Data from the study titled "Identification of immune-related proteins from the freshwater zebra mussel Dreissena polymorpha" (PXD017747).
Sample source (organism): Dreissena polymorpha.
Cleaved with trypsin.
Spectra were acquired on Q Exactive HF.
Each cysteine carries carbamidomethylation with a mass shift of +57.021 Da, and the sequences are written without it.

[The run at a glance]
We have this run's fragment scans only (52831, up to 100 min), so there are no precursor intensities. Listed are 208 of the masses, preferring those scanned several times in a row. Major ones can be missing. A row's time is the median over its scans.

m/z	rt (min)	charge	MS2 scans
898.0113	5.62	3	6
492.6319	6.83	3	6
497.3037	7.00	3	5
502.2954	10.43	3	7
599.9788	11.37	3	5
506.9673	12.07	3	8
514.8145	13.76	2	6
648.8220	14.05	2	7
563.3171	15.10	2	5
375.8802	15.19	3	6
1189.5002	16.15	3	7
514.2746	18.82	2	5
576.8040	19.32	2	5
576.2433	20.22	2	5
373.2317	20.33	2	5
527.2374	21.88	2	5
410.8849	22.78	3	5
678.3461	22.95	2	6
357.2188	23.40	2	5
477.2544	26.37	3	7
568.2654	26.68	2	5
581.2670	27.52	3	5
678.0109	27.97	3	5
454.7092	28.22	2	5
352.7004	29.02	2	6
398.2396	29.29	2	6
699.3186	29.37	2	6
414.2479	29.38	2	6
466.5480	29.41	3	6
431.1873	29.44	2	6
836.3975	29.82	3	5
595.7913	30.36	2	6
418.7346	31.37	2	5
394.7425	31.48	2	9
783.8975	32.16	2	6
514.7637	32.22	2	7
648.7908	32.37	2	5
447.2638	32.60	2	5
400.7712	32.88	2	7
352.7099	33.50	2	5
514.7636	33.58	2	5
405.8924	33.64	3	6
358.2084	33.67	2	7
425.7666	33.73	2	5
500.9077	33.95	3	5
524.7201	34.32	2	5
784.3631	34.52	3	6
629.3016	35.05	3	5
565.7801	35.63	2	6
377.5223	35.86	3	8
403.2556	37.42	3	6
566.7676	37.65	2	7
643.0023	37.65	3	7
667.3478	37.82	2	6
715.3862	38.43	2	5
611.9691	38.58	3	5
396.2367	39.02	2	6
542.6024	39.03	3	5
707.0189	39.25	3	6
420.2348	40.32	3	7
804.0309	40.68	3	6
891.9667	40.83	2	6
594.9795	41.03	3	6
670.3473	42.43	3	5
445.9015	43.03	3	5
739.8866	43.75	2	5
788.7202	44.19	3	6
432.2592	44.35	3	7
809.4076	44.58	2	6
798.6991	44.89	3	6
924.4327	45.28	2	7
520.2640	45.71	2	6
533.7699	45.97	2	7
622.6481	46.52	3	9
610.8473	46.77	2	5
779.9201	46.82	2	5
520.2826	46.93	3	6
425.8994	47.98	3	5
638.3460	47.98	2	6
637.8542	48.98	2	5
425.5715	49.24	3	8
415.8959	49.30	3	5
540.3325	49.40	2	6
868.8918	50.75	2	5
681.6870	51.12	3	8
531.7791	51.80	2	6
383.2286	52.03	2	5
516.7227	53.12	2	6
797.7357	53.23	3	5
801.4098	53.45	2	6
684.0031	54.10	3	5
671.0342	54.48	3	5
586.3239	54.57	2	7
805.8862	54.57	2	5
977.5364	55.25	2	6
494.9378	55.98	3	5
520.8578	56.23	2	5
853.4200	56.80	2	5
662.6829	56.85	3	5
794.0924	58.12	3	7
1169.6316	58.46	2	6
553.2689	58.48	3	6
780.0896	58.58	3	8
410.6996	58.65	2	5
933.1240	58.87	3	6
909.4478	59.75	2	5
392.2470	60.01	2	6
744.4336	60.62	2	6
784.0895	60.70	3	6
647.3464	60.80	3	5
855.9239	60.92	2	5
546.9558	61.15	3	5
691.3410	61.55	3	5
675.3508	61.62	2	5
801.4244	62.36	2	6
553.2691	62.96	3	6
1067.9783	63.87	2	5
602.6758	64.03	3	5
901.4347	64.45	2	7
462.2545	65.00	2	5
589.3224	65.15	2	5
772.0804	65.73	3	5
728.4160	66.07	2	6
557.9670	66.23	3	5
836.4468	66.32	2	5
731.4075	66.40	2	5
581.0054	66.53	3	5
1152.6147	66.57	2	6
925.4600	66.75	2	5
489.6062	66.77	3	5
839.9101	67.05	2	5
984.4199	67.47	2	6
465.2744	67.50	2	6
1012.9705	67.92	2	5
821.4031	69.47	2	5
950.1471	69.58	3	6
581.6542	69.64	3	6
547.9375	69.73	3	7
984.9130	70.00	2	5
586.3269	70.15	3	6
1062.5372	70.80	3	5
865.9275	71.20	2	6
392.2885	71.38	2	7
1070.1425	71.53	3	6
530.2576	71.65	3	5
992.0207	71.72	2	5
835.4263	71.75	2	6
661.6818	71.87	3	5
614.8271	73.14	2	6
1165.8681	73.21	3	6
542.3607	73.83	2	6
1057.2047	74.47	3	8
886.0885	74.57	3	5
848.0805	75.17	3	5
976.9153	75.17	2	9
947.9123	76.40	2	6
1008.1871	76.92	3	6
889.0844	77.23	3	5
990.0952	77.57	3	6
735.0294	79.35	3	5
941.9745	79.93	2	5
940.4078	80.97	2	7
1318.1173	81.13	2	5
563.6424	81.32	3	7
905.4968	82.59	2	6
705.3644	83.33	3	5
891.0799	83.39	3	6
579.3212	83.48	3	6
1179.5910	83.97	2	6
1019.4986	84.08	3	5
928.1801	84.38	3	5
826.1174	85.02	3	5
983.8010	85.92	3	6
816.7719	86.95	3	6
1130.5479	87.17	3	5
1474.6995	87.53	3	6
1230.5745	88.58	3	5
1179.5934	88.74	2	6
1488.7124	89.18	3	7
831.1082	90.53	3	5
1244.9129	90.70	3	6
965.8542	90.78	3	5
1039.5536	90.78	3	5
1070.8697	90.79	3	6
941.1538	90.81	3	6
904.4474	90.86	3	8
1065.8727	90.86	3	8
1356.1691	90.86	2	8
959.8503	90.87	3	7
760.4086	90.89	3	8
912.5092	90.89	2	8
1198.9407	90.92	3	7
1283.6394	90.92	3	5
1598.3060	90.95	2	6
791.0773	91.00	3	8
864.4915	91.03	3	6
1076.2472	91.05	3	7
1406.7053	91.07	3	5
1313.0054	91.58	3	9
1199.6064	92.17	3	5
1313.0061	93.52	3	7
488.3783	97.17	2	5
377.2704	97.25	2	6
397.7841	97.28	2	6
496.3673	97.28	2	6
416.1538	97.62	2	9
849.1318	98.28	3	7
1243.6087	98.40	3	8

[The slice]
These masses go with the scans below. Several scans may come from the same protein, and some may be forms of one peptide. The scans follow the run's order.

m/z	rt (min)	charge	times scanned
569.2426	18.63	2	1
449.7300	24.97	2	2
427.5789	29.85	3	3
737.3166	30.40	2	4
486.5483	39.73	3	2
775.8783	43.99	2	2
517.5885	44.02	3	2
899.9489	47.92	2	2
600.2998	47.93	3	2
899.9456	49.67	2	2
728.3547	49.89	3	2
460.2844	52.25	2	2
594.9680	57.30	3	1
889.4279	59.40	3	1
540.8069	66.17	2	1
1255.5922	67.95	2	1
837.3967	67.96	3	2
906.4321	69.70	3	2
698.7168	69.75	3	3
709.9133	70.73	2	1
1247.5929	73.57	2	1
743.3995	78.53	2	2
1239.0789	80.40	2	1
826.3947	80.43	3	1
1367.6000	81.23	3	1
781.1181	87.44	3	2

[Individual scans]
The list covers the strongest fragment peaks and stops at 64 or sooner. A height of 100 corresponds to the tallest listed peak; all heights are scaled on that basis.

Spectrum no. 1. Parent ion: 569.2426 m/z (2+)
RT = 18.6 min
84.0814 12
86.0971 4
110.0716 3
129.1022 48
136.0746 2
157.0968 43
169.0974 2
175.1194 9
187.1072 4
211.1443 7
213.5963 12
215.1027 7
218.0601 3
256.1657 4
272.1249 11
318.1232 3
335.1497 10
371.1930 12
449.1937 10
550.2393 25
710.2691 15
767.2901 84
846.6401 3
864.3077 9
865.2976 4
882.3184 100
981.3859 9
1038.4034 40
Peaks accounted for: 175.1194 is y1, 335.1497 is y2, 449.1937 is y3, 550.2393 is y4, 710.2691 is y5, 767.2901 is y6, 882.3184 is y7, 981.3859 is y8, 1038.4034 is y9, 157.0968 is b2, 256.1657 is b3, 371.1930 is b4, 318.1232 is y2-NH3, 864.3077 is y7-H2O, 865.2976 is y7-NH3, 129.1022 is a2, 187.1072 is internal VN[Deamidated]-CO, 215.1027 is internal VN[Deamidated], 218.0601 is internal GC, 272.1249 is internal GVN[Deamidated]
Best match: VGVN[Deamidated]GCTNCR
Certainty: confident
Also possible: n/a

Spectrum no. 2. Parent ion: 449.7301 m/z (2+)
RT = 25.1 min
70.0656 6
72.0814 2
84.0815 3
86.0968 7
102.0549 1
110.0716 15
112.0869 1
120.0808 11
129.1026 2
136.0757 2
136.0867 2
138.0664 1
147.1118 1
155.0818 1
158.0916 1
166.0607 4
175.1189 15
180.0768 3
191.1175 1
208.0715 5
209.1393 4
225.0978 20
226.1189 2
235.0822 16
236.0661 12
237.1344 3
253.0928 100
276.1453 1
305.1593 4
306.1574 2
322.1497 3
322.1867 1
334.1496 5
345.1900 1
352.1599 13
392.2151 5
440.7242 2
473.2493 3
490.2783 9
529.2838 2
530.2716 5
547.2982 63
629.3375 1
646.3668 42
Peaks accounted for: 175.1189 is y1, 322.1867 is y2, 490.2783 is y4, 547.2982 is y5, 646.3668 is y6, 392.2151 is y7²⁺, 253.0928 is b2, 352.1599 is b3, 158.0916 is y1-NH3, 305.1593 is y2-NH3, 473.2493 is y4-NH3, 530.2716 is y5-NH3, 629.3375 is y6-NH3, 235.0822 is b2-H2O, 334.1496 is b3-H2O, 225.0978 is a2, 440.7242 is parent-H2O²⁺, 155.0818 is internal GP, 209.1393 is internal HV-CO, 226.1189 is internal GPA, 237.1344 is internal HV, 70.0656 is imm P, 72.0814 is imm V, 110.0716 is imm H, 112.0869 is imm R-NH3, 120.0808 is imm F
Best match: DHVGPAFR
Certainty: confident
Also possible: n/a

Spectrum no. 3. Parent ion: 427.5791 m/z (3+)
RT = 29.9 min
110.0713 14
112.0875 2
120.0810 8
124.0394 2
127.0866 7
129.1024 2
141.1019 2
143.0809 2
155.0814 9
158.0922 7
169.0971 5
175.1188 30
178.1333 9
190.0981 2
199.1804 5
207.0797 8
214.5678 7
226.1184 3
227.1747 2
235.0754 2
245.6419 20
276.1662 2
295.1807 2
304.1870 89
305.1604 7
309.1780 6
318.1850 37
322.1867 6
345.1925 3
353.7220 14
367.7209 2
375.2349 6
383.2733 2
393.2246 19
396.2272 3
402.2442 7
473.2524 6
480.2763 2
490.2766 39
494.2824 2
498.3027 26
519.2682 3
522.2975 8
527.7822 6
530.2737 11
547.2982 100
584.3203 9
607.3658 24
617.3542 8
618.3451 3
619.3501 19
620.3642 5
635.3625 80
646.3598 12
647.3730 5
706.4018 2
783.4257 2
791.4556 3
Against scan 2, the neutral mass is about 382.27 Da heavier. Shared peaks include that scan's y1, y2, y4, y5 and y6. Shifted by that mass: that scan's b2 to 635.3625 (b5 here).
Peaks accounted for: 175.1188 is y1, 322.1867 is y2, 393.2246 is y3, 490.2766 is y4, 245.6419 is y4²⁺, 547.2982 is y5, 646.3598 is y6, 783.4257 is y7, 527.7822 is y9²⁺, 584.3203 is y10²⁺, 227.1747 is b2, 383.2733 is b3, 498.3027 is b4, 635.3625 is b5, 318.1850 is b5²⁺, 367.7209 is b6²⁺, 791.4556 is b7, 396.2272 is b7²⁺, 480.2763 is b9²⁺, 158.0922 is y1-NH3, 305.1604 is y2-NH3, 473.2524 is y4-NH3, 530.2737 is y5-NH3, 519.2682 is y9-NH3²⁺, 617.3542 is b5-H2O, 309.1780 is b5-H2O²⁺, 199.1804 is a2, 607.3658 is a5, 127.0866 is internal GP-CO, 141.1019 is internal PA-CO, 155.0814 is internal GP, 169.0971 is internal PA, 226.1184 is internal GPA, 110.0713 is imm H, 112.0875 is imm R-NH3, 120.0810 is imm F
Best match: LIRDHVGPAFR
Certainty: confident
Also possible: n/a

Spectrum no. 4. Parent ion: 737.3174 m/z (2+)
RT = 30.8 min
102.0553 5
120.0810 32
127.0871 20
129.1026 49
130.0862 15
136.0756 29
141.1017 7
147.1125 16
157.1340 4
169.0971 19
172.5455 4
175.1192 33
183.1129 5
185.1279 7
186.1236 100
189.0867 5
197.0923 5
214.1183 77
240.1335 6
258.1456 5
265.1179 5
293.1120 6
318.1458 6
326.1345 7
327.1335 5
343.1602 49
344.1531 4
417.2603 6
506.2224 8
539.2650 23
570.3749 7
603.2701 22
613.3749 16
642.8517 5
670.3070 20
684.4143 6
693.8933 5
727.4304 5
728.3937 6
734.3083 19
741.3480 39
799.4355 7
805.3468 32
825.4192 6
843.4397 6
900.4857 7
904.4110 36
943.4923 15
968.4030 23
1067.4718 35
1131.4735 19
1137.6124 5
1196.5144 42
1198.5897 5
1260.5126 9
Peaks accounted for: 175.1192 is y1, 603.2701 is y5, 734.3083 is y6, 805.3468 is y7, 968.4030 is y8, 1131.4735 is y9, 1260.5126 is y10, 214.1183 is b2, 343.1602 is b3, 506.2224 is b4, 539.2650 is y5-CH4SO, 670.3070 is y6-CH4SO, 741.3480 is y7-CH4SO, 904.4110 is y8-CH4SO, 1067.4718 is y9-CH4SO, 1196.5144 is y10-CH4SO, 197.0923 is b2-NH3, 326.1345 is b3-NH3, 186.1236 is a2, 265.1179 is internal EY-CO, 293.1120 is internal EY, 327.1335 is internal YY, 102.0553 is imm E, 136.0756 is imm Y
Best match: NVEYYAMGHM[Oxidation]SR
Certainty: fairly confident
Also possible: n/a

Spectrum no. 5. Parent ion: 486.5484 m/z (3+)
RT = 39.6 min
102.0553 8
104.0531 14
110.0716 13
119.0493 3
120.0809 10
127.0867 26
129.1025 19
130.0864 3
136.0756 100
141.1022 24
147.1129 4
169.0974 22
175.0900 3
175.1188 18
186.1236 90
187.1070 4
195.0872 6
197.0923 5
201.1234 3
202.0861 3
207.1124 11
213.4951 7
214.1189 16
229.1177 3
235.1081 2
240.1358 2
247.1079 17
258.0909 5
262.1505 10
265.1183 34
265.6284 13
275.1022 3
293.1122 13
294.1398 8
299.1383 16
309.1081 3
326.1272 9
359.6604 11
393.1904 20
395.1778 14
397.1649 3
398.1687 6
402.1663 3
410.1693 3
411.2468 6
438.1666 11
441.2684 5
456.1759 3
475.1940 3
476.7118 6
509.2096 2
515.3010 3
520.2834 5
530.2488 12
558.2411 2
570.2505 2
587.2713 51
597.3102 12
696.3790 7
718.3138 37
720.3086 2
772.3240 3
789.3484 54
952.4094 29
Against scan 4, the neutral mass is about 16.00 Da lighter. Shared peaks include scan 4's b2 and y1. Moved by the same mass: that scan's y5 to 587.2713, y6 to 718.3138, y7 to 789.3484, y8 to 952.4094.
Peaks accounted for: 175.1188 is y1, 262.1505 is y2, 393.1904 is y3, 530.2488 is y4, 265.6284 is y4²⁺, 587.2713 is y5, 294.1398 is y5²⁺, 718.3138 is y6, 359.6604 is y6²⁺, 789.3484 is y7, 395.1778 is y7²⁺, 952.4094 is y8, 476.7118 is y8²⁺, 558.2411 is y9²⁺, 214.1189 is b2, 570.2505 is y5-NH3, 772.3240 is y7-NH3, 197.0923 is b2-NH3, 186.1236 is a2, 195.0872 is internal GH, 201.1234 is internal VE-CO, 207.1124 is internal YA-CO, 229.1177 is internal VE, 235.1081 is internal YA, 265.1183 is internal EY-CO, 275.1022 is internal EY-H2O, 293.1122 is internal EY, 326.1272 is internal MGH, 397.1649 is internal AMGH, 398.1687 is internal YYA, 438.1666 is internal EYY-H2O, 456.1759 is internal EYY, 102.0553 is imm E, 104.0531 is imm M, 110.0716 is imm H, 136.0756 is imm Y
Best match: NVEYYAMGHMSR
Certainty: confident
Also possible: n/a

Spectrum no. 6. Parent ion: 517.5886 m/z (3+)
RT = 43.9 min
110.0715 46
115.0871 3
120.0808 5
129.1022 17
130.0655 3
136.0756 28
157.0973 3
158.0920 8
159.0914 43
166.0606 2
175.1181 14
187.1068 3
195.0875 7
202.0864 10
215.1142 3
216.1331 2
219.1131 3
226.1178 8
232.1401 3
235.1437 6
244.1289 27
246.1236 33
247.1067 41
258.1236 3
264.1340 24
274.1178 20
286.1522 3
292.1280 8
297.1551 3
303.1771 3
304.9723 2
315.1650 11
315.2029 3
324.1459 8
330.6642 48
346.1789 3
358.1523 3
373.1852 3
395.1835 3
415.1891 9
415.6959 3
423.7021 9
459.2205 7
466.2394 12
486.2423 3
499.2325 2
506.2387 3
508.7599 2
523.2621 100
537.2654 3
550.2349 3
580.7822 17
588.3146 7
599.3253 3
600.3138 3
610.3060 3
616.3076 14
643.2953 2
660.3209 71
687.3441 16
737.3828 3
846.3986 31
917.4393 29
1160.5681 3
Peaks accounted for: 175.1181 is y1, 232.1401 is y2, 303.1771 is y3, 466.2394 is y4, 523.2621 is y5, 660.3209 is y6, 330.6642 is y6²⁺, 846.3986 is y7, 423.7021 is y7²⁺, 917.4393 is y8, 459.2205 is y8²⁺, 508.7599 is y9²⁺, 537.2654 is y10²⁺, 1160.5681 is y11, 580.7822 is y11²⁺, 292.1280 is b2, 158.0920 is y1-NH3, 215.1142 is y2-NH3, 286.1522 is y3-NH3, 506.2387 is y5-NH3, 643.2953 is y6-NH3, 415.1891 is y7-NH3²⁺, 274.1178 is b2-H2O, 373.1852 is b3-H2O, 616.3076 is b6-H2O, 687.3441 is b7-H2O, 264.1340 is a2, 129.1022 is internal GV-CO, 157.0973 is internal GV, 187.1068 is internal VS, 195.0875 is internal HG, 226.1178 is internal VSG-H2O, 244.1289 is internal VSG, 258.1236 is internal AW, 315.1650 is internal SGVA, 324.1459 is internal WH, 358.1523 is internal HGY, 395.1835 is internal AWH, 110.0715 is imm H, 136.0756 is imm Y, 159.0914 is imm W
Best match: QYVSGVAWHGYAGR
Certainty: confident
Also possible: n/a

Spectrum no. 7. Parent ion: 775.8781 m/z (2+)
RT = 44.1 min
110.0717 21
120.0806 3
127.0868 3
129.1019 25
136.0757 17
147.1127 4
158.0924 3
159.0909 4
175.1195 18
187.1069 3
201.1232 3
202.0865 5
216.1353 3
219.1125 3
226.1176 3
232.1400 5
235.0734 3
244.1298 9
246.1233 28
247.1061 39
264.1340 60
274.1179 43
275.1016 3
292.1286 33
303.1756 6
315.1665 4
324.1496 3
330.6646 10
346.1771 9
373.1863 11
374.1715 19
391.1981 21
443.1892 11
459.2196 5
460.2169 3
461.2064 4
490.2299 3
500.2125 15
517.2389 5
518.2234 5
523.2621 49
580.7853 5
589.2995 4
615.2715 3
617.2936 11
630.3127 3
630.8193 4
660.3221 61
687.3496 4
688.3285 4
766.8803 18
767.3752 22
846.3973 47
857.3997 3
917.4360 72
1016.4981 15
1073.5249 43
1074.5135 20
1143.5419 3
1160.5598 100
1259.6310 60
The same neutral mass as scan 6, in a different charge state and at about the same time. Shared peaks include that scan's y3, y5, y6, y7, y8, y8²⁺, y11 and y11²⁺.
Peaks accounted for: 175.1195 is y1, 232.1400 is y2, 303.1756 is y3, 523.2621 is y5, 660.3221 is y6, 846.3973 is y7, 917.4360 is y8, 459.2196 is y8²⁺, 1016.4981 is y9, 1073.5249 is y10, 1160.5598 is y11, 580.7853 is y11²⁺, 1259.6310 is y12, 630.3127 is y12²⁺, 292.1286 is b2, 391.1981 is b3, 158.0924 is y1-NH3, 1143.5419 is y11-NH3, 274.1179 is b2-H2O, 275.1016 is b2-NH3, 373.1863 is b3-H2O, 374.1715 is b3-NH3, 460.2169 is b4-H2O, 461.2064 is b4-NH3, 517.2389 is b5-H2O, 518.2234 is b5-NH3, 617.2936 is b6-NH3, 687.3496 is b7-H2O, 688.3285 is b7-NH3, 264.1340 is a2, 766.8803 is parent-H2O²⁺, 767.3752 is parent-NH3²⁺, 187.1069 is internal VS, 226.1176 is internal VSG-H2O, 244.1298 is internal VSG, 315.1665 is internal SGVA, 110.0717 is imm H, 136.0757 is imm Y, 159.0909 is imm W, 630.8193 is y12²⁺ 13C
Best match: QYVSGVAWHGYAGR
Certainty: confident
Also possible: n/a

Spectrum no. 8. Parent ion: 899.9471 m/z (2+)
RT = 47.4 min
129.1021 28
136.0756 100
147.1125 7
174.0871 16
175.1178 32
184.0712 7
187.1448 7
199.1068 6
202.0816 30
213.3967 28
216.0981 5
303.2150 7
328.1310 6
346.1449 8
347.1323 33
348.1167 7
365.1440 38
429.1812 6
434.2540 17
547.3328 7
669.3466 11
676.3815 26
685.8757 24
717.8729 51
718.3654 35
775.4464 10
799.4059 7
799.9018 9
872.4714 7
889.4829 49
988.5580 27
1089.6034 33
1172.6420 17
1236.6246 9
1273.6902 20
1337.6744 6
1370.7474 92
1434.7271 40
Peaks accounted for: 175.1178 is y1, 303.2150 is y2, 434.2540 is y3, 547.3328 is y4, 676.3815 is y5, 775.4464 is y6, 889.4829 is y7, 988.5580 is y8, 1089.6034 is y9, 1236.6246 is y10, 1337.6744 is y11, 669.3466 is y11²⁺, 1434.7271 is y12, 717.8729 is y12²⁺, 799.4059 is y13²⁺, 202.0816 is b2, 365.1440 is b3, 872.4714 is y7-NH3, 1172.6420 is y10-CH4SO, 1273.6902 is y11-CH4SO, 1370.7474 is y12-CH4SO, 685.8757 is y12-CH4SO²⁺, 184.0712 is b2-H2O, 347.1323 is b3-H2O, 348.1167 is b3-NH3, 174.0871 is a2, 199.1068 is internal PT, 136.0756 is imm Y, 799.9018 is y13²⁺ 13C
Best match: NSYPTM[Oxidation]TVNVELMKR
Certainty: confident
Also possible: n/a

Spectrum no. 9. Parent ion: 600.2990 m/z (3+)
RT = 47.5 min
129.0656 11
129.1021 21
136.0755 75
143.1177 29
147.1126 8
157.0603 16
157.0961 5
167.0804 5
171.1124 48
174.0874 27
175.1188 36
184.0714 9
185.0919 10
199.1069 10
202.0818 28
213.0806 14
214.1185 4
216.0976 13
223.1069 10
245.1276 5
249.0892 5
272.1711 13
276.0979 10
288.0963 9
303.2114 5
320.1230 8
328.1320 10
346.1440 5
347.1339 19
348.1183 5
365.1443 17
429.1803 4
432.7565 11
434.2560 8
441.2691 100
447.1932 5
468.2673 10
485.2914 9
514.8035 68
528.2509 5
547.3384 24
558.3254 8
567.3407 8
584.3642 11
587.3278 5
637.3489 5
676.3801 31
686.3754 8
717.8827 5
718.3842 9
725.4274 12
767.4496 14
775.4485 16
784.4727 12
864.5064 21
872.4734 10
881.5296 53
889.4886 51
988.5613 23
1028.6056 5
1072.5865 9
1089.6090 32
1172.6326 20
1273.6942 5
The same neutral mass as scan 8, at another charge and at about the same time. Recurring here: scan 8's y3, y4, y5, y6, y7, y8, y9 and y12²⁺.
Peaks accounted for: 175.1188 is y1, 303.2114 is y2, 434.2560 is y3, 547.3384 is y4, 676.3801 is y5, 775.4485 is y6, 889.4886 is y7, 988.5613 is y8, 1089.6090 is y9, 717.8827 is y12²⁺, 202.0818 is b2, 365.1443 is b3, 872.4734 is y7-NH3, 1072.5865 is y9-NH3, 1273.6942 is y11-CH4SO, 184.0714 is b2-H2O, 347.1339 is b3-H2O, 348.1183 is b3-NH3, 174.0874 is a2, 328.1320 is internal PTM[Oxidation]-H2O, 346.1440 is internal PTM[Oxidation], 447.1932 is internal PTM[Oxidation]T, 136.0755 is imm Y
Best match: NSYPTM[Oxidation]TVNVELMKR
Certainty: confident
Also possible: n/a

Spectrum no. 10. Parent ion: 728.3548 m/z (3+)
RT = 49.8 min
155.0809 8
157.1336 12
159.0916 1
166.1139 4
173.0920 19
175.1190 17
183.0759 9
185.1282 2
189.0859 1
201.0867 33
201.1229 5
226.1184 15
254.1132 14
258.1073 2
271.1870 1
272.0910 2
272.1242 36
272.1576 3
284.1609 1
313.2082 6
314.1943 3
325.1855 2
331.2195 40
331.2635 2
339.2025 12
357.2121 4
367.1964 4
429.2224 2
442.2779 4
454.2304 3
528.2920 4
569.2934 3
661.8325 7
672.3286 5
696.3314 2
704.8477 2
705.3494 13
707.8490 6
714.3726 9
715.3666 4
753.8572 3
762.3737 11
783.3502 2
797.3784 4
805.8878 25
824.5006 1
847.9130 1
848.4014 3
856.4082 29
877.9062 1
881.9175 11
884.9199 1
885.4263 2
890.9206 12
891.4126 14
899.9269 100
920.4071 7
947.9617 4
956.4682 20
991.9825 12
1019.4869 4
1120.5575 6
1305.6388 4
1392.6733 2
Peaks accounted for: 175.1190 is y1, 331.2195 is y2, 166.1139 is y2²⁺, 569.2934 is y9²⁺, 661.8325 is y11²⁺, 705.3494 is y12²⁺, 762.3737 is y13²⁺, 805.8878 is y14²⁺, 856.4082 is y15²⁺, 899.9269 is y16²⁺, 956.4682 is y17²⁺, 991.9825 is y18²⁺, 201.0867 is b2, 272.1242 is b3, 313.2082 is y2-H2O, 314.1943 is y2-NH3, 429.2224 is y3-NH3, 528.2920 is y4-NH3, 714.3726 is y5-NH3, 1120.5575 is y9-NH3, 1305.6388 is y11-NH3, 1392.6733 is y12-NH3, 753.8572 is y13-NH3²⁺, 797.3784 is y14-NH3²⁺, 890.9206 is y16-H2O²⁺, 891.4126 is y16-NH3²⁺, 947.9617 is y17-NH3²⁺, 183.0759 is b2-H2O, 254.1132 is b3-H2O, 367.1964 is b4-H2O, 454.2304 is b5-H2O, 173.0920 is a2, 157.1336 is internal AI-CO, 185.1282 is internal AI, 189.0859 is internal ST, 201.1229 is internal IS, 159.0916 is imm W
Best match: EAAISTSNSGQGYSVWVDRR
Certainty: confident
Also possible: n/a

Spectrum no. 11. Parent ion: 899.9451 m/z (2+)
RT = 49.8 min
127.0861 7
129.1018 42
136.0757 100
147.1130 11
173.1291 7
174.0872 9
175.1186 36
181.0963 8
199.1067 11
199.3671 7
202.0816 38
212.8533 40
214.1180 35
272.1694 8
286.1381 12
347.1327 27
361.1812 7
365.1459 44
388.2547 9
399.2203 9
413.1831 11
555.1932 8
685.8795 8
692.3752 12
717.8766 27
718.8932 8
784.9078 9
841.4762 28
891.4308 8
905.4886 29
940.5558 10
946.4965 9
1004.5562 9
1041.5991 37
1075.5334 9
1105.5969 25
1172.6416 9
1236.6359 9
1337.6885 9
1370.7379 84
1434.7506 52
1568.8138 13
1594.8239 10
The same neutral mass as scan 9, at another charge, but 2 min later. A modification may sit on another residue here, which would move the fragments between the two sites. Recurring here: that scan's b2, b3, y1 and y12²⁺.
Peaks accounted for: 175.1186 is y1, 692.3752 is y5, 905.4886 is y7, 1004.5562 is y8, 1105.5969 is y9, 1236.6359 is y10, 1337.6885 is y11, 1434.7506 is y12, 717.8766 is y12²⁺, 202.0816 is b2, 365.1459 is b3, 940.5558 is y8-CH4SO, 1041.5991 is y9-CH4SO, 1172.6416 is y10-CH4SO, 1370.7379 is y12-CH4SO, 685.8795 is y12-CH4SO²⁺, 347.1327 is b3-H2O, 174.0872 is a2, 891.4308 is parent-NH3²⁺, 181.0963 is internal PT-H2O, 199.1067 is internal PT, 214.1180 is internal VN, 136.0757 is imm Y
Best match: NSYPTMTVNVELM[Oxidation]KR
Certainty: confident
Also possible: n/a

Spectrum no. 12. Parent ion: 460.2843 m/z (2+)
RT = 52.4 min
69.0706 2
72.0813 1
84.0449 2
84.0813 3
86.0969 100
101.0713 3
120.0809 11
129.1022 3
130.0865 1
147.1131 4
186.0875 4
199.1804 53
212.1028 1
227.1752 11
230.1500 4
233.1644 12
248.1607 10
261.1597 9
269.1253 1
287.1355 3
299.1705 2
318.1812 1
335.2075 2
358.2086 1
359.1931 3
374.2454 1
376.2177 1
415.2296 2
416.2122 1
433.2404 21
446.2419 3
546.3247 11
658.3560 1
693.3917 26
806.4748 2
Peaks accounted for: 147.1131 is y1, 248.1607 is y2, 376.2177 is y3, 433.2404 is y4, 546.3247 is y5, 693.3917 is y6, 806.4748 is y7, 227.1752 is b2, 374.2454 is b3, 129.1022 is y1-H2O, 130.0865 is y1-NH3, 230.1500 is y2-H2O, 358.2086 is y3-H2O, 359.1931 is y3-NH3, 415.2296 is y4-H2O, 416.2122 is y4-NH3, 199.1804 is a2, 186.0875 is internal GQ, 233.1644 is internal IF-CO, 261.1597 is internal IF, 269.1253 is internal GQT-H2O, 287.1355 is internal GQT, 299.1705 is internal IGQ, 318.1812 is internal FIG, 446.2419 is internal FIGQ, 84.0449 is imm Q-NH3, 84.0813 is imm K-NH3, 86.0969 is imm L/I, 101.0713 is imm Q, 120.0809 is imm F
Best match: IIFIGQTK
Certainty: fairly confident
Also possible: LIFIGQTK [doubtful]
Leucine and isoleucine cannot be told apart here.

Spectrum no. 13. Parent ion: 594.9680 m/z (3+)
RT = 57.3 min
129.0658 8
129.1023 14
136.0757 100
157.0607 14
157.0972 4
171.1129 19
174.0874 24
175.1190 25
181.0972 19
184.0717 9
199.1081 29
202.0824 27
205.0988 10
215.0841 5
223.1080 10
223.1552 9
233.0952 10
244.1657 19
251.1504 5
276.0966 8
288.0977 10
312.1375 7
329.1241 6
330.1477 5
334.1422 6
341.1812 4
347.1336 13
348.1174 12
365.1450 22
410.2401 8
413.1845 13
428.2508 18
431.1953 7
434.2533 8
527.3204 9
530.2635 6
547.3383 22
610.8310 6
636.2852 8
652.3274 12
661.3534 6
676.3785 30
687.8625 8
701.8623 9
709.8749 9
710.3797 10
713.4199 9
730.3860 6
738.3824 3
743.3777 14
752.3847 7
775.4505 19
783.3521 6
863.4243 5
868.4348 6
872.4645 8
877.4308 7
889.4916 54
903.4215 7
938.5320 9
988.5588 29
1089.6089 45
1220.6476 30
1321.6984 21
Relative to scan 9, the neutral mass is about 15.99 Da lighter. The peaks in common include scan 9's y1, y3, y4, y5, y6, y7, y8 and y9. Shifted by that mass, divided by the ion's charge: scan 9's y12²⁺ to 709.8749.
Peaks accounted for: 175.1190 is y1, 434.2533 is y3, 547.3383 is y4, 676.3785 is y5, 775.4505 is y6, 889.4916 is y7, 988.5588 is y8, 1089.6089 is y9, 1220.6476 is y10, 610.8310 is y10²⁺, 1321.6984 is y11, 661.3534 is y11²⁺, 709.8749 is y12²⁺, 202.0824 is b2, 365.1450 is b3, 872.4645 is y7-NH3, 184.0717 is b2-H2O, 347.1336 is b3-H2O, 348.1174 is b3-NH3, 174.0874 is a2, 171.1129 is internal PT-CO, 181.0972 is internal PT-H2O, 199.1081 is internal PT, 205.0988 is internal TM-CO, 215.0841 is internal TM-H2O, 233.0952 is internal TM, 312.1375 is internal PTM-H2O, 330.1477 is internal PTM, 334.1422 is internal TMT, 431.1953 is internal PTMT, 530.2635 is internal PTMTV, 136.0757 is imm Y, 710.3797 is y12²⁺ 13C
Best match: NSYPTMTVNVELMKR
Certainty: confident
Also possible: n/a

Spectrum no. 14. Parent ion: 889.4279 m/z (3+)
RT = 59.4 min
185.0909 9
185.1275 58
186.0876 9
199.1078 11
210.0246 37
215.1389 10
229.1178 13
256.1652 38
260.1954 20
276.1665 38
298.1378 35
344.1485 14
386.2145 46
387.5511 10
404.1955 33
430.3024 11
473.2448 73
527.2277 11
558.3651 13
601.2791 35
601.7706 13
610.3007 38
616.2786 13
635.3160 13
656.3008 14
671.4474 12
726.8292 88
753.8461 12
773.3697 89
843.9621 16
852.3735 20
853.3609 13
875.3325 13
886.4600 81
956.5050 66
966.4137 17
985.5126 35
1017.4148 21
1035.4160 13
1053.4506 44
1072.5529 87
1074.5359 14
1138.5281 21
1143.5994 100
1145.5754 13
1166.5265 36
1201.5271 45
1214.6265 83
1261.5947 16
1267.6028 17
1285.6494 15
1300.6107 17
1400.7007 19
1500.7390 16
Peaks accounted for: 386.2145 is y3, 473.2448 is y4, 610.3007 is y5, 773.3697 is y6, 886.4600 is y7, 985.5126 is y8, 1072.5529 is y9, 1143.5994 is y10, 1214.6265 is y11, 1285.6494 is y12, 1500.7390 is y14, 1074.5359 is y21²⁺, 852.3735 is b7, 966.4137 is b9, 1053.4506 is b10, 527.2277 is b10²⁺, 1166.5265 is b11, 726.8292 is b14²⁺, 344.1485 is b6-H2O²⁺, 1035.4160 is b10-H2O, 753.8461 is b15-NH3²⁺, 1138.5281 is a11, 185.0909 is internal SP, 186.0876 is internal NA, 215.1389 is internal LT
Best match: RQSM[Oxidation]EGFGGSLTNAAASVIYHSPNR
Certainty: confident
Also possible: n/a

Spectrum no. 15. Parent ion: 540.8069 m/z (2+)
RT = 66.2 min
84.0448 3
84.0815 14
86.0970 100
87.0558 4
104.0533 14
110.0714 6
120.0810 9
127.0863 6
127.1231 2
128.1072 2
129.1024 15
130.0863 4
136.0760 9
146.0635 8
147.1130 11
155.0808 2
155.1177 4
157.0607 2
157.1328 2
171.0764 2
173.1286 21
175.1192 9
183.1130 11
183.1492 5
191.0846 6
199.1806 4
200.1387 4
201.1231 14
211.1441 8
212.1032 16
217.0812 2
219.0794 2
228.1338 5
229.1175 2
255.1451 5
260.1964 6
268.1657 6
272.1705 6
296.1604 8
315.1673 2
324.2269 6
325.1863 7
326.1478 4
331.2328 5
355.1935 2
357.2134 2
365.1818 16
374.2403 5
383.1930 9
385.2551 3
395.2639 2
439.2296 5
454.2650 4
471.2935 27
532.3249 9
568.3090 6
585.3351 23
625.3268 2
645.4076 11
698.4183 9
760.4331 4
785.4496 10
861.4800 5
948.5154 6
Peaks accounted for: 147.1130 is y1, 260.1964 is y2, 374.2403 is y3, 471.2935 is y4, 585.3351 is y5, 698.4183 is y6, 785.4496 is y7, 296.1604 is b3, 383.1930 is b4, 129.1024 is y1-H2O, 130.0863 is y1-NH3, 357.2134 is y3-NH3, 454.2650 is y4-NH3, 568.3090 is y5-NH3, 365.1818 is b4-H2O, 84.0448 is a1, 155.0808 is a2, 268.1657 is a3, 173.1286 is internal LS-CO, 183.1130 is internal LS-H2O, 200.1387 is internal IN-CO, 201.1231 is internal LS, 212.1032 is internal NP, 228.1338 is internal IN, 315.1673 is internal SIN, 325.1863 is internal INP, 326.1478 is internal NPN, 439.2296 is internal INPN, 84.0815 is imm K-NH3, 86.0970 is imm L/I, 87.0558 is imm N
Best match: [Gln->pyro-Glu]-QALSINPNLK
Certainty: confident
Also possible: n/a

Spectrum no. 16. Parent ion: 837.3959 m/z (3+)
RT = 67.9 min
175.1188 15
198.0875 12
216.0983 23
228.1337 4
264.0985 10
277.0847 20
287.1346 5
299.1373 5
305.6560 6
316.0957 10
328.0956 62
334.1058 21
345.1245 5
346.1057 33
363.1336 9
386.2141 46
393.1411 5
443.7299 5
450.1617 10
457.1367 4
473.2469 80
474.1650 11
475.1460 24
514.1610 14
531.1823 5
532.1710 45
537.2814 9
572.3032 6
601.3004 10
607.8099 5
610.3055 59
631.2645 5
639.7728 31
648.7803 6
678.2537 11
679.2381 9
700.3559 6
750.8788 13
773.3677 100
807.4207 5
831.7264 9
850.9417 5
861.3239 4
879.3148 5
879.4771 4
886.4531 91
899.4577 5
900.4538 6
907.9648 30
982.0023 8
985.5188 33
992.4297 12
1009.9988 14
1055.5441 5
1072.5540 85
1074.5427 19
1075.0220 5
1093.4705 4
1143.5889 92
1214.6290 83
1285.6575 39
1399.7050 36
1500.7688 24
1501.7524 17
Against scan 14, this peptide measures about 156.10 Da lighter. Shared peaks include scan 14's y6, y7, y8, y9, y10, y11, y12 and y14.
Peaks accounted for: 175.1188 is y1, 386.2141 is y3, 473.2469 is y4, 610.3055 is y5, 305.6560 is y5²⁺, 773.3677 is y6, 886.4531 is y7, 443.7299 is y7²⁺, 985.5188 is y8, 1072.5540 is y9, 1143.5889 is y10, 572.3032 is y10²⁺, 1214.6290 is y11, 607.8099 is y11²⁺, 1285.6575 is y12, 1399.7050 is y13, 700.3559 is y13²⁺, 1500.7688 is y14, 750.8788 is y14²⁺, 807.4207 is y15²⁺, 850.9417 is y16²⁺, 907.9648 is y18²⁺, 1009.9988 is y20²⁺, 216.0983 is b2, 363.1336 is b3, 899.4577 is y18-NH3²⁺, 198.0875 is b2-H2O, 299.1373 is b3-CH4SO, 345.1245 is b3-H2O, 346.1057 is b3-NH3, 474.1650 is b4-H2O, 475.1460 is b4-NH3, 531.1823 is b5-H2O, 532.1710 is b5-NH3, 678.2537 is b6-H2O, 679.2381 is b6-NH3, 1093.4705 is b11-H2O, 831.7264 is parent-NH3³⁺, 277.0847 is internal M[Oxidation]E, 287.1346 is internal TNA, 316.0957 is internal M[Oxidation]EG-H2O, 334.1058 is internal M[Oxidation]EG
Best match: QSM[Oxidation]EGFGGSLTNAAASVIYHSPNR
Certainty: confident
Also possible: n/a

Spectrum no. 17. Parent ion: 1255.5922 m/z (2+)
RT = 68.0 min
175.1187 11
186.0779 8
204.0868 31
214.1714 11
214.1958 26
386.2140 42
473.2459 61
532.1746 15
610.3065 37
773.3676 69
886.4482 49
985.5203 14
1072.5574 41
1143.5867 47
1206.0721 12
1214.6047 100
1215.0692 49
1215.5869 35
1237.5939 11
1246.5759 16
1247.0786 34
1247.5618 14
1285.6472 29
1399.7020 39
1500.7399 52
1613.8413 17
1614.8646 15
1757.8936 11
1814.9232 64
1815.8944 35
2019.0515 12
The same neutral mass as scan 16, at another charge and at about the same time. Recurring here: scan 16's y6, y7, y8, y9, y10, y12, y13 and y14.
Peaks accounted for: 175.1187 is y1, 386.2140 is y3, 473.2459 is y4, 610.3065 is y5, 773.3676 is y6, 886.4482 is y7, 985.5203 is y8, 1072.5574 is y9, 1143.5867 is y10, 1285.6472 is y12, 1399.7020 is y13, 1500.7399 is y14, 1613.8413 is y15, 1757.8936 is y17, 1814.9232 is y18, 532.1746 is b5-NH3, 1246.5759 is parent-H2O²⁺, 1247.0786 is parent-NH3²⁺
Best match: QSM[Oxidation]EGFGGSLTNAAASVIYHSPNR
Certainty: confident
Also possible: n/a

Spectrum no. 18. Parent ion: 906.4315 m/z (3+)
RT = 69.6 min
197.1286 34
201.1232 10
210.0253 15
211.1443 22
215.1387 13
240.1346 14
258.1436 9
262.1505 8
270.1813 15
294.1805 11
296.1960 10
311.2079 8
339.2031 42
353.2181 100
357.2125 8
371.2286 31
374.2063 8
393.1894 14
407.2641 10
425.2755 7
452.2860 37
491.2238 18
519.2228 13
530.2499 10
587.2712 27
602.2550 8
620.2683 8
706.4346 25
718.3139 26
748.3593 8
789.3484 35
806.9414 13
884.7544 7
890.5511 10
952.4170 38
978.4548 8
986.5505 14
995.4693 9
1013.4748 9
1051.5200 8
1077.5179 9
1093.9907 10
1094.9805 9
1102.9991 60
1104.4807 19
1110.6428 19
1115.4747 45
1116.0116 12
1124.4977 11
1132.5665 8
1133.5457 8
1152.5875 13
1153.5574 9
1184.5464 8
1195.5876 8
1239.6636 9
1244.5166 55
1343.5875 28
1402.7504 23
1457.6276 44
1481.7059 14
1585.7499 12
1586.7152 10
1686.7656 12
Peaks accounted for: none made
Best match: unassigned

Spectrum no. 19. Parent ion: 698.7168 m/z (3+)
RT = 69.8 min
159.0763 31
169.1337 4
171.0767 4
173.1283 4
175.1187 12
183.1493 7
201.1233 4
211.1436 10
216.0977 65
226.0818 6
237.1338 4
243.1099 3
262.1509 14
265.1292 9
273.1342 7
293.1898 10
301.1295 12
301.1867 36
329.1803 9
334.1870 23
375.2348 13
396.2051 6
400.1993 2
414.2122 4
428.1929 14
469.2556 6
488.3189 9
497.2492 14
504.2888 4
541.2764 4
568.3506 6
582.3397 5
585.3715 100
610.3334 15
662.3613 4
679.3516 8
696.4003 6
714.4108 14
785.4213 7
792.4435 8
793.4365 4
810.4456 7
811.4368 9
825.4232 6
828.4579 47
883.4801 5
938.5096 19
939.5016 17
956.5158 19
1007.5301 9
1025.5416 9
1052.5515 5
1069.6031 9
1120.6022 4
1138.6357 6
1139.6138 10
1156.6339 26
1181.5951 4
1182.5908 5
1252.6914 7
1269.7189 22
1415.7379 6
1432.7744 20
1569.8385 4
Peaks accounted for: 175.1187 is y1, 262.1509 is y2, 375.2348 is y3, 488.3189 is y4, 585.3715 is y5, 293.1898 is y5²⁺, 714.4108 is y6, 828.4579 is y7, 956.5158 is y8, 1069.6031 is y9, 1156.6339 is y10, 1269.7189 is y11, 1432.7744 is y12, 1569.8385 is y13, 785.4213 is y13²⁺, 883.4801 is y15²⁺, 159.0763 is b2, 216.0977 is b3, 329.1803 is b4, 662.3613 is b7, 825.4232 is b8, 938.5096 is b9, 1025.5416 is b10, 568.3506 is y5-NH3, 696.4003 is y6-H2O, 810.4456 is y7-H2O, 811.4368 is y7-NH3, 1139.6138 is y10-NH3, 1252.6914 is y11-NH3, 1007.5301 is b10-H2O, 301.1867 is a4, 173.1283 is internal LS-CO, 183.1493 is internal IP-CO, 201.1233 is internal LS, 211.1436 is internal IP, 237.1338 is internal VH, 243.1099 is internal QN, 273.1342 is internal HY-CO, 301.1295 is internal HY, 334.1870 is internal PVH, 400.1993 is internal VHY, 414.2122 is internal HYL, 497.2492 is internal PVHY, 610.3334 is internal PVHYL
Best match: SAGIPVHYLSLQNEPLLSR
Certainty: confident
Also possible: n/a

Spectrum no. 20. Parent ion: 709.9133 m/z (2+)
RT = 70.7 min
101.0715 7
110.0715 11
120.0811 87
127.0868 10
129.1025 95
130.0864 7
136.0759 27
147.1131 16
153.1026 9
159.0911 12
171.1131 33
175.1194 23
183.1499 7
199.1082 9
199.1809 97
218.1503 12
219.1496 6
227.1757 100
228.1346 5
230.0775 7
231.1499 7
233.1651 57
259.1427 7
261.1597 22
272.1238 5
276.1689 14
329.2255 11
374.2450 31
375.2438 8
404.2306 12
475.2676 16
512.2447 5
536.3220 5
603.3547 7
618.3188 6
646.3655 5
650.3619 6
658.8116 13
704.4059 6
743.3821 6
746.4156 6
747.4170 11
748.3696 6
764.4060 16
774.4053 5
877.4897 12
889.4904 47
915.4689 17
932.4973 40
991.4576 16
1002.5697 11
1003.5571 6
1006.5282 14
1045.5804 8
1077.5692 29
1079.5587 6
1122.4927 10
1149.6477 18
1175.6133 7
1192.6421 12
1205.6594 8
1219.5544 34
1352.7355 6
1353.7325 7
Compared with scan 12, this peptide measures about 499.26 Da heavier. The peaks in common include scan 12's b2, b3 and y1. Moved by the same mass: that scan's y2 to 747.4170 (y6 here), y4 to 932.4973 (y8 here), y5 to 1045.5804 (y9 here), y6 to 1192.6421 (y10 here).
Peaks accounted for: 147.1131 is y1, 218.1503 is y2, 404.2306 is y3, 475.2676 is y4, 646.3655 is y5, 747.4170 is y6, 932.4973 is y8, 1045.5804 is y9, 1192.6421 is y10, 227.1757 is b2, 374.2450 is b3, 129.1025 is y1-H2O, 130.0864 is y1-NH3, 915.4689 is y8-NH3, 1175.6133 is y10-NH3, 199.1809 is a2, 171.1131 is internal IG, 233.1651 is internal IF-CO, 261.1597 is internal IF, 101.0715 is imm Q, 120.0811 is imm F, 159.0911 is imm W
Best match: IIFIGQTK[Carbamyl]AWAK
Certainty: fairly confident
Also possible: n/a

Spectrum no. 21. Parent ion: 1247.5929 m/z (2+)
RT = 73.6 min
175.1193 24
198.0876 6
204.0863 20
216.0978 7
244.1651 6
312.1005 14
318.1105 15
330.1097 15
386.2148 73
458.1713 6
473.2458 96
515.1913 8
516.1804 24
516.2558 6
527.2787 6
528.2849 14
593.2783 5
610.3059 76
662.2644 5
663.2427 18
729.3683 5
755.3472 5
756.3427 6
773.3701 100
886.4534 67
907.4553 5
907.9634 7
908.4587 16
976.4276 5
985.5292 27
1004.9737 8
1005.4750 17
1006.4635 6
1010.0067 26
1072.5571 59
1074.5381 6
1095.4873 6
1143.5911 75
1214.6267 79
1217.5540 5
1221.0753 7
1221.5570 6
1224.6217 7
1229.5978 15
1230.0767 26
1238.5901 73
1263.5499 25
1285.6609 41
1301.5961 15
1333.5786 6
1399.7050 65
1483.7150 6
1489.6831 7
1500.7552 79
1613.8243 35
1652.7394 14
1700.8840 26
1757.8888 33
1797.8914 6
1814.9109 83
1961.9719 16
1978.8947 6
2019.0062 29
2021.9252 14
Against scan 16, the neutral mass is about 15.99 Da lighter. The peaks in common include that scan's y9, y10, y11, y12, y13, y14, y18²⁺ and y20²⁺.
Peaks accounted for: 175.1193 is y1, 386.2148 is y3, 473.2458 is y4, 610.3059 is y5, 773.3701 is y6, 886.4534 is y7, 985.5292 is y8, 1072.5571 is y9, 1143.5911 is y10, 1214.6267 is y11, 1285.6609 is y12, 1399.7050 is y13, 1500.7552 is y14, 1613.8243 is y15, 1700.8840 is y16, 1757.8888 is y17, 1814.9109 is y18, 907.9634 is y18²⁺, 1961.9719 is y19, 2019.0062 is y20, 1010.0067 is y20²⁺, 1074.5381 is y21²⁺, 216.0978 is b2, 1095.4873 is b11, 2021.9252 is b20, 593.2783 is y5-NH3, 755.3472 is y6-H2O, 756.3427 is y6-NH3, 1483.7150 is y14-NH3, 1797.8914 is y18-NH3, 198.0876 is b2-H2O, 330.1097 is b3-NH3, 458.1713 is b4-H2O, 515.1913 is b5-H2O, 516.1804 is b5-NH3, 662.2644 is b6-H2O, 663.2427 is b6-NH3, 976.4276 is b10-H2O, 1263.5499 is b13-NH3, 1333.5786 is b14-H2O, 1238.5901 is parent-H2O²⁺, 318.1105 is internal MEG
Best match: QSMEGFGGSLTNAAASVIYHSPNR
Certainty: confident
Also possible: n/a

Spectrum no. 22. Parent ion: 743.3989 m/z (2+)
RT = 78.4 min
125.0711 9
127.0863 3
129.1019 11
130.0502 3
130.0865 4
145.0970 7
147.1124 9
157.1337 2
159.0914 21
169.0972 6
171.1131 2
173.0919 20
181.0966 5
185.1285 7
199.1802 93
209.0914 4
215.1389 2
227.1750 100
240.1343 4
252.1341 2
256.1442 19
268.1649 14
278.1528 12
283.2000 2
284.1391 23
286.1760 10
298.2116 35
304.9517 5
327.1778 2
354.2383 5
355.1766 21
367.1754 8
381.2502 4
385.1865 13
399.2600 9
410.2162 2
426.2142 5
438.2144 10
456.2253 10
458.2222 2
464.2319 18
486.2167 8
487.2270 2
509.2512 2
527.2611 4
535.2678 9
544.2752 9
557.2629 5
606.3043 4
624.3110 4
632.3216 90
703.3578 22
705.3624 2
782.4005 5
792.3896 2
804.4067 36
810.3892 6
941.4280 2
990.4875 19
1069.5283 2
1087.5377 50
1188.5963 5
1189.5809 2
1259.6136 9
Peaks accounted for: 147.1124 is y1, 278.1528 is y2, 464.2319 is y3, 535.2678 is y4, 632.3216 is y5, 703.3578 is y6, 804.4067 is y7, 990.4875 is y8, 1087.5377 is y9, 544.2752 is y9²⁺, 1259.6136 is y11, 227.1750 is b2, 298.2116 is b3, 399.2600 is b4, 129.1019 is y1-H2O, 130.0865 is y1-NH3, 1069.5283 is y9-H2O, 381.2502 is b4-H2O, 199.1802 is a2, 145.0970 is internal AT-CO, 157.1337 is internal LA-CO, 169.0972 is internal AP, 173.0919 is internal AT, 185.1285 is internal LA, 240.1343 is internal APA, 256.1442 is internal PW-CO, 268.1649 is internal LAT-H2O, 284.1391 is internal PW, 286.1760 is internal LAT, 355.1766 is internal PAW, 367.1754 is internal TPW-H2O, 385.1865 is internal TPW, 426.2142 is internal APAW, 456.2253 is internal ATPW, 486.2167 is internal PAWM, 624.3110 is internal PWTAPA, 159.0914 is imm W
Best match: ILATPWTAPAWMK
Certainty: confident
Also possible: n/a

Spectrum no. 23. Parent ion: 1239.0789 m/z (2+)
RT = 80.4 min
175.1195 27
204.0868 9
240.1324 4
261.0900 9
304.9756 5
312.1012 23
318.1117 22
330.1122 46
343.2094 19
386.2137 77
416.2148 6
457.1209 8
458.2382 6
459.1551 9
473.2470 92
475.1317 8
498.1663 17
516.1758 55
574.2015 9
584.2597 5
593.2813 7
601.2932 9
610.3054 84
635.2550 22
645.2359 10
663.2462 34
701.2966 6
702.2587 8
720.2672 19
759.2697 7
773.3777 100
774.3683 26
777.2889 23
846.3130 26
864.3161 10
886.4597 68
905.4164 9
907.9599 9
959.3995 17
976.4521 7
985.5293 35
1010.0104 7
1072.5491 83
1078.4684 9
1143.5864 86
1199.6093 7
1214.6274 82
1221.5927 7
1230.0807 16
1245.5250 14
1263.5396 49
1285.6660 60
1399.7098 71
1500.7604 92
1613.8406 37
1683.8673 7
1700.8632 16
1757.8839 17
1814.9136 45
Compared with scan 21, the neutral mass is about 17.03 Da lighter. Shared peaks include scan 21's y13, y14, y15, y16, y17, y18, y18²⁺ and y20²⁺.
Peaks accounted for: 175.1195 is y1, 386.2137 is y3, 473.2470 is y4, 610.3054 is y5, 773.3777 is y6, 886.4597 is y7, 985.5293 is y8, 1072.5491 is y9, 1143.5864 is y10, 1214.6274 is y11, 1285.6660 is y12, 1399.7098 is y13, 1500.7604 is y14, 1613.8406 is y15, 1700.8632 is y16, 1757.8839 is y17, 1814.9136 is y18, 907.9599 is y18²⁺, 1010.0104 is y20²⁺, 330.1122 is b3, 459.1551 is b4, 516.1758 is b5, 663.2462 is b6, 720.2672 is b7, 777.2889 is b8, 864.3161 is b9, 1263.5396 is b13, 593.2813 is y5-NH3, 1683.8673 is y16-NH3, 312.1012 is b3-H2O, 498.1663 is b5-H2O, 645.2359 is b6-H2O, 702.2587 is b7-H2O, 759.2697 is b8-H2O, 846.3130 is b9-H2O, 959.3995 is b10-H2O, 1245.5250 is b13-H2O, 1230.0807 is parent-H2O²⁺, 261.0900 is internal ME, 318.1117 is internal MEG, 416.2148 is internal SLTN
Best match: [Gln->pyro-Glu]-QSMEGFGGSLTNAAASVIYHSPNR
Certainty: confident
Also possible: n/a

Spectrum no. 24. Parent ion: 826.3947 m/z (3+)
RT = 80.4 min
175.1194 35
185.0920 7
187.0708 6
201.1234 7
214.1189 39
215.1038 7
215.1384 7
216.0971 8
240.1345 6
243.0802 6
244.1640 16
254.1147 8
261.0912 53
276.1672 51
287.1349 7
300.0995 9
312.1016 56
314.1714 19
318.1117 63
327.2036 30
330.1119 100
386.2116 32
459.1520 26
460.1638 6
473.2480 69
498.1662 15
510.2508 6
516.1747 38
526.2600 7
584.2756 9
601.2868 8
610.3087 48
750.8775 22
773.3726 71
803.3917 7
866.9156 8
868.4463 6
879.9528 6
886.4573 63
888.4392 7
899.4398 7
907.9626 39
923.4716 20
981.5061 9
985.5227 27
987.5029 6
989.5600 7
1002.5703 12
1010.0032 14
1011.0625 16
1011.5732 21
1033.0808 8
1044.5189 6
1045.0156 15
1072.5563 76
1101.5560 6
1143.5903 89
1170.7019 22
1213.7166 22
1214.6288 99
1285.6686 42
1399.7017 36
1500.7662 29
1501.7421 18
Same neutral mass as scan 23, in a different charge state and at about the same time. Recurring here: that scan's y9, y10, y11, y12, y13, y14, y18²⁺ and y20²⁺.
Peaks accounted for: 175.1194 is y1, 386.2116 is y3, 473.2480 is y4, 610.3087 is y5, 773.3726 is y6, 886.4573 is y7, 985.5227 is y8, 1072.5563 is y9, 1143.5903 is y10, 1214.6288 is y11, 1285.6686 is y12, 1399.7017 is y13, 1500.7662 is y14, 750.8775 is y14²⁺, 907.9626 is y18²⁺, 981.5061 is y19²⁺, 1010.0032 is y20²⁺, 330.1119 is b3, 459.1520 is b4, 516.1747 is b5, 868.4463 is y7-H2O, 899.4398 is y18-NH3²⁺, 312.1016 is b3-H2O, 498.1662 is b5-H2O, 185.0920 is internal SP, 187.0708 is internal EG, 201.1234 is internal SL, 214.1189 is internal AAA, 215.1384 is internal LT, 216.0971 is internal TN, 243.0802 is internal ME-H2O, 261.0912 is internal ME, 287.1349 is internal TNA, 300.0995 is internal MEG-H2O, 318.1117 is internal MEG
Best match: [Gln->pyro-Glu]-QSMEGFGGSLTNAAASVIYHSPNR
Certainty: fairly confident
Also possible: n/a

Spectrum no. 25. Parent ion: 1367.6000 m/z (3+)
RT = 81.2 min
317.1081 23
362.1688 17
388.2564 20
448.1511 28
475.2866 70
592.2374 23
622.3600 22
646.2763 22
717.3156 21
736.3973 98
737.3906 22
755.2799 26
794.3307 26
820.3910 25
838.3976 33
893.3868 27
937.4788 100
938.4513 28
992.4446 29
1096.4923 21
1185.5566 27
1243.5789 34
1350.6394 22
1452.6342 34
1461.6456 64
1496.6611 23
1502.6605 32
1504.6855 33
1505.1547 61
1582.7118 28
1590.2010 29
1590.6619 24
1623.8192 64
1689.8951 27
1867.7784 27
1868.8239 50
Peaks accounted for: 388.2564 is y3, 475.2866 is y4, 622.3600 is y5, 736.3973 is y6, 1096.4923 is y9, 1243.5789 is y10, 1502.6605 is y13, 1868.8239 is y16, 1461.6456 is y24²⁺, 1505.1547 is y25²⁺, 1590.2010 is y27²⁺, 646.2763 is b7, 992.4446 is b10, 1452.6342 is y24-H2O²⁺, 317.1081 is internal GGSD, 362.1688 is internal PYT
Best match: VVMGGSDFQAVSPYTYDDLWN[Deamidated]NHGSDFNMDNFSIQK at M+1
Certainty: tentative
Also possible: VVMGGSDFQAVSPYTYDDLWNN[Deamidated]HGSDFNMDNFSIQK at M+1 [tentative]

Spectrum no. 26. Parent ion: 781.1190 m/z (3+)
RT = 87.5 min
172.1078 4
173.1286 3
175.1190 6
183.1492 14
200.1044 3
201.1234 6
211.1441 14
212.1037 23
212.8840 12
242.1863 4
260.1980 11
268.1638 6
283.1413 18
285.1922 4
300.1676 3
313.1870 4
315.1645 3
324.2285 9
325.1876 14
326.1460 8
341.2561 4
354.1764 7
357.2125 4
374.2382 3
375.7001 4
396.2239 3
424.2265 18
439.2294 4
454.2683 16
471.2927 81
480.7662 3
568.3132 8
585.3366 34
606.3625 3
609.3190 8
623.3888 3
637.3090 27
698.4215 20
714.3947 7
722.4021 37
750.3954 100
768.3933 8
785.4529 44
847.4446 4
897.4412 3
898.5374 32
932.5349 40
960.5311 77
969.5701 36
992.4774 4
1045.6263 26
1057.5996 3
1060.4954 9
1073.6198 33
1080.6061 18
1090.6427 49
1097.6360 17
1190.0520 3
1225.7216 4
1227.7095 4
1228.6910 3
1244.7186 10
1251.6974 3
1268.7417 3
Compared with scan 15, the neutral mass is about 1260.74 Da heavier. Recurring here: scan 15's y2, y3, y4, y5, y6 and y7.
Peaks accounted for: 260.1980 is y2, 374.2382 is y3, 471.2927 is y4, 585.3366 is y5, 698.4215 is y6, 785.4529 is y7, 898.5374 is y8, 969.5701 is y9, 1097.6360 is y10, 1268.7417 is y11, 637.3090 is b5, 750.3954 is b6, 375.7001 is b6²⁺, 847.4446 is b7, 424.2265 is b7²⁺, 960.5311 is b8, 480.7662 is b8²⁺, 1073.6198 is b9, 1244.7186 is b10, 722.4021 is b12²⁺, 242.1863 is y2-H2O, 357.2125 is y3-NH3, 454.2683 is y4-NH3, 568.3132 is y5-NH3, 1080.6061 is y10-NH3, 1251.6974 is y11-NH3, 326.1460 is b3-NH3, 609.3190 is a5, 932.5349 is a8, 1045.6263 is a9, 172.1078 is internal QA-CO, 173.1286 is internal LS-CO, 183.1492 is internal IP-CO, 200.1044 is internal QA, 201.1234 is internal LS, 211.1441 is internal IP, 212.1037 is internal NP, 285.1922 is internal IK[Carbamyl], 300.1676 is internal K[Carbamyl]Q, 313.1870 is internal QAL, 315.1645 is internal SIN, 324.2285 is internal IPI, 325.1876 is internal INP, 439.2294 is internal INPN, 623.3888 is internal PIIK[Carbamyl]Q
Best match: DRAFFIPIIK[Carbamyl]QALSINPNLK
Certainty: fairly confident
Also possible: n/a

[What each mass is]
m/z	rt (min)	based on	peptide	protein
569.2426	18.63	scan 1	VGVN[Deamidated]GCTNCR	Glucosylceramidase (A0A9D4BLY6)
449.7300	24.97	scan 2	DHVGPAFR	Glucosylceramidase (A0A9D4BLY6)
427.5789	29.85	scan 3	LIRDHVGPAFR	Glucosylceramidase (A0A9D4BLY6)
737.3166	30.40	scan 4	NVEYYAMGHM[Oxidation]SR	Glucosylceramidase (A0A9D4BLY6)
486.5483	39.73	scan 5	NVEYYAMGHMSR	Glucosylceramidase (A0A9D4BLY6)
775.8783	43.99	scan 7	QYVSGVAWHGYAGR	Glucosylceramidase (A0A9D4BLY6)
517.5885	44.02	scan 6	QYVSGVAWHGYAGR	Glucosylceramidase (A0A9D4BLY6)
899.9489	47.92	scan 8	NSYPTM[Oxidation]TVNVELMKR	Glucosylceramidase (A0A9D4BLY6)
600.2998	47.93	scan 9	NSYPTM[Oxidation]TVNVELMKR	Glucosylceramidase (A0A9D4BLY6)
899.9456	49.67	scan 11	NSYPTMTVNVELM[Oxidation]KR	Glucosylceramidase (A0A9D4BLY6)
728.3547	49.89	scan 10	EAAISTSNSGQGYSVWVDRR	Glucosylceramidase (A0A9D4BLY6)
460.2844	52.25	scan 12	IIFIGQTK	Glucosylceramidase (A0A9D4BLY6)
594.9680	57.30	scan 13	NSYPTMTVNVELMKR	Glucosylceramidase (A0A9D4BLY6)
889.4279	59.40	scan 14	RQSM[Oxidation]EGFGGSLTNAAASVIYHSPNR	Glucosylceramidase (A0A9D4BLY6)
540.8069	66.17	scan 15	[Gln->pyro-Glu]-QALSINPNLK	Glucosylceramidase (A0A9D4BLY6)
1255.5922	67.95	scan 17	QSM[Oxidation]EGFGGSLTNAAASVIYHSPNR	Glucosylceramidase (A0A9D4BLY6)
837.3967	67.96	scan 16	QSM[Oxidation]EGFGGSLTNAAASVIYHSPNR	Glucosylceramidase (A0A9D4BLY6)
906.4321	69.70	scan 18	not assigned	-
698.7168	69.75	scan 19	SAGIPVHYLSLQNEPLLSR	Glucosylceramidase (A0A9D4BLY6)
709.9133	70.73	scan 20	IIFIGQTK[Carbamyl]AWAK	Glucosylceramidase (A0A9D4BLY6)
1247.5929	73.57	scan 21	QSMEGFGGSLTNAAASVIYHSPNR	Glucosylceramidase (A0A9D4BLY6)
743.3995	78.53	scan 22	ILATPWTAPAWMK	Glucosylceramidase (A0A9D4BLY6)
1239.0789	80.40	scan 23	[Gln->pyro-Glu]-QSMEGFGGSLTNAAASVIYHSPNR	Glucosylceramidase (A0A9D4BLY6)
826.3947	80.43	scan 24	[Gln->pyro-Glu]-QSMEGFGGSLTNAAASVIYHSPNR	Glucosylceramidase (A0A9D4BLY6)
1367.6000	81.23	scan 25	VVMGGSDFQAVSPYTYDDLWN[Deamidated]NHGSDFNMDNFSIQK at M+1 (uncertain)	Glucosylceramidase (A0A9D4BLY6)
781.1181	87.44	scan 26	DRAFFIPIIK[Carbamyl]QALSINPNLK	Glucosylceramidase (A0A9D4BLY6)

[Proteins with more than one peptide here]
- Scans 1, 2, 3, 4, 5, 6, 7, 8, 9, 10, 11, 12, 13, 14, 15, 16, 17, 19, 20, 21, 22, 23, 24, 25 and 26: 16 peptides of Glucosylceramidase (DPMN_085471, A0A9D4BLY6). These scans cover residues 46-65, 68-92, 114-182, 215-259, 291-304, 344-355, 372-381 and 395-406 of its 430 residues.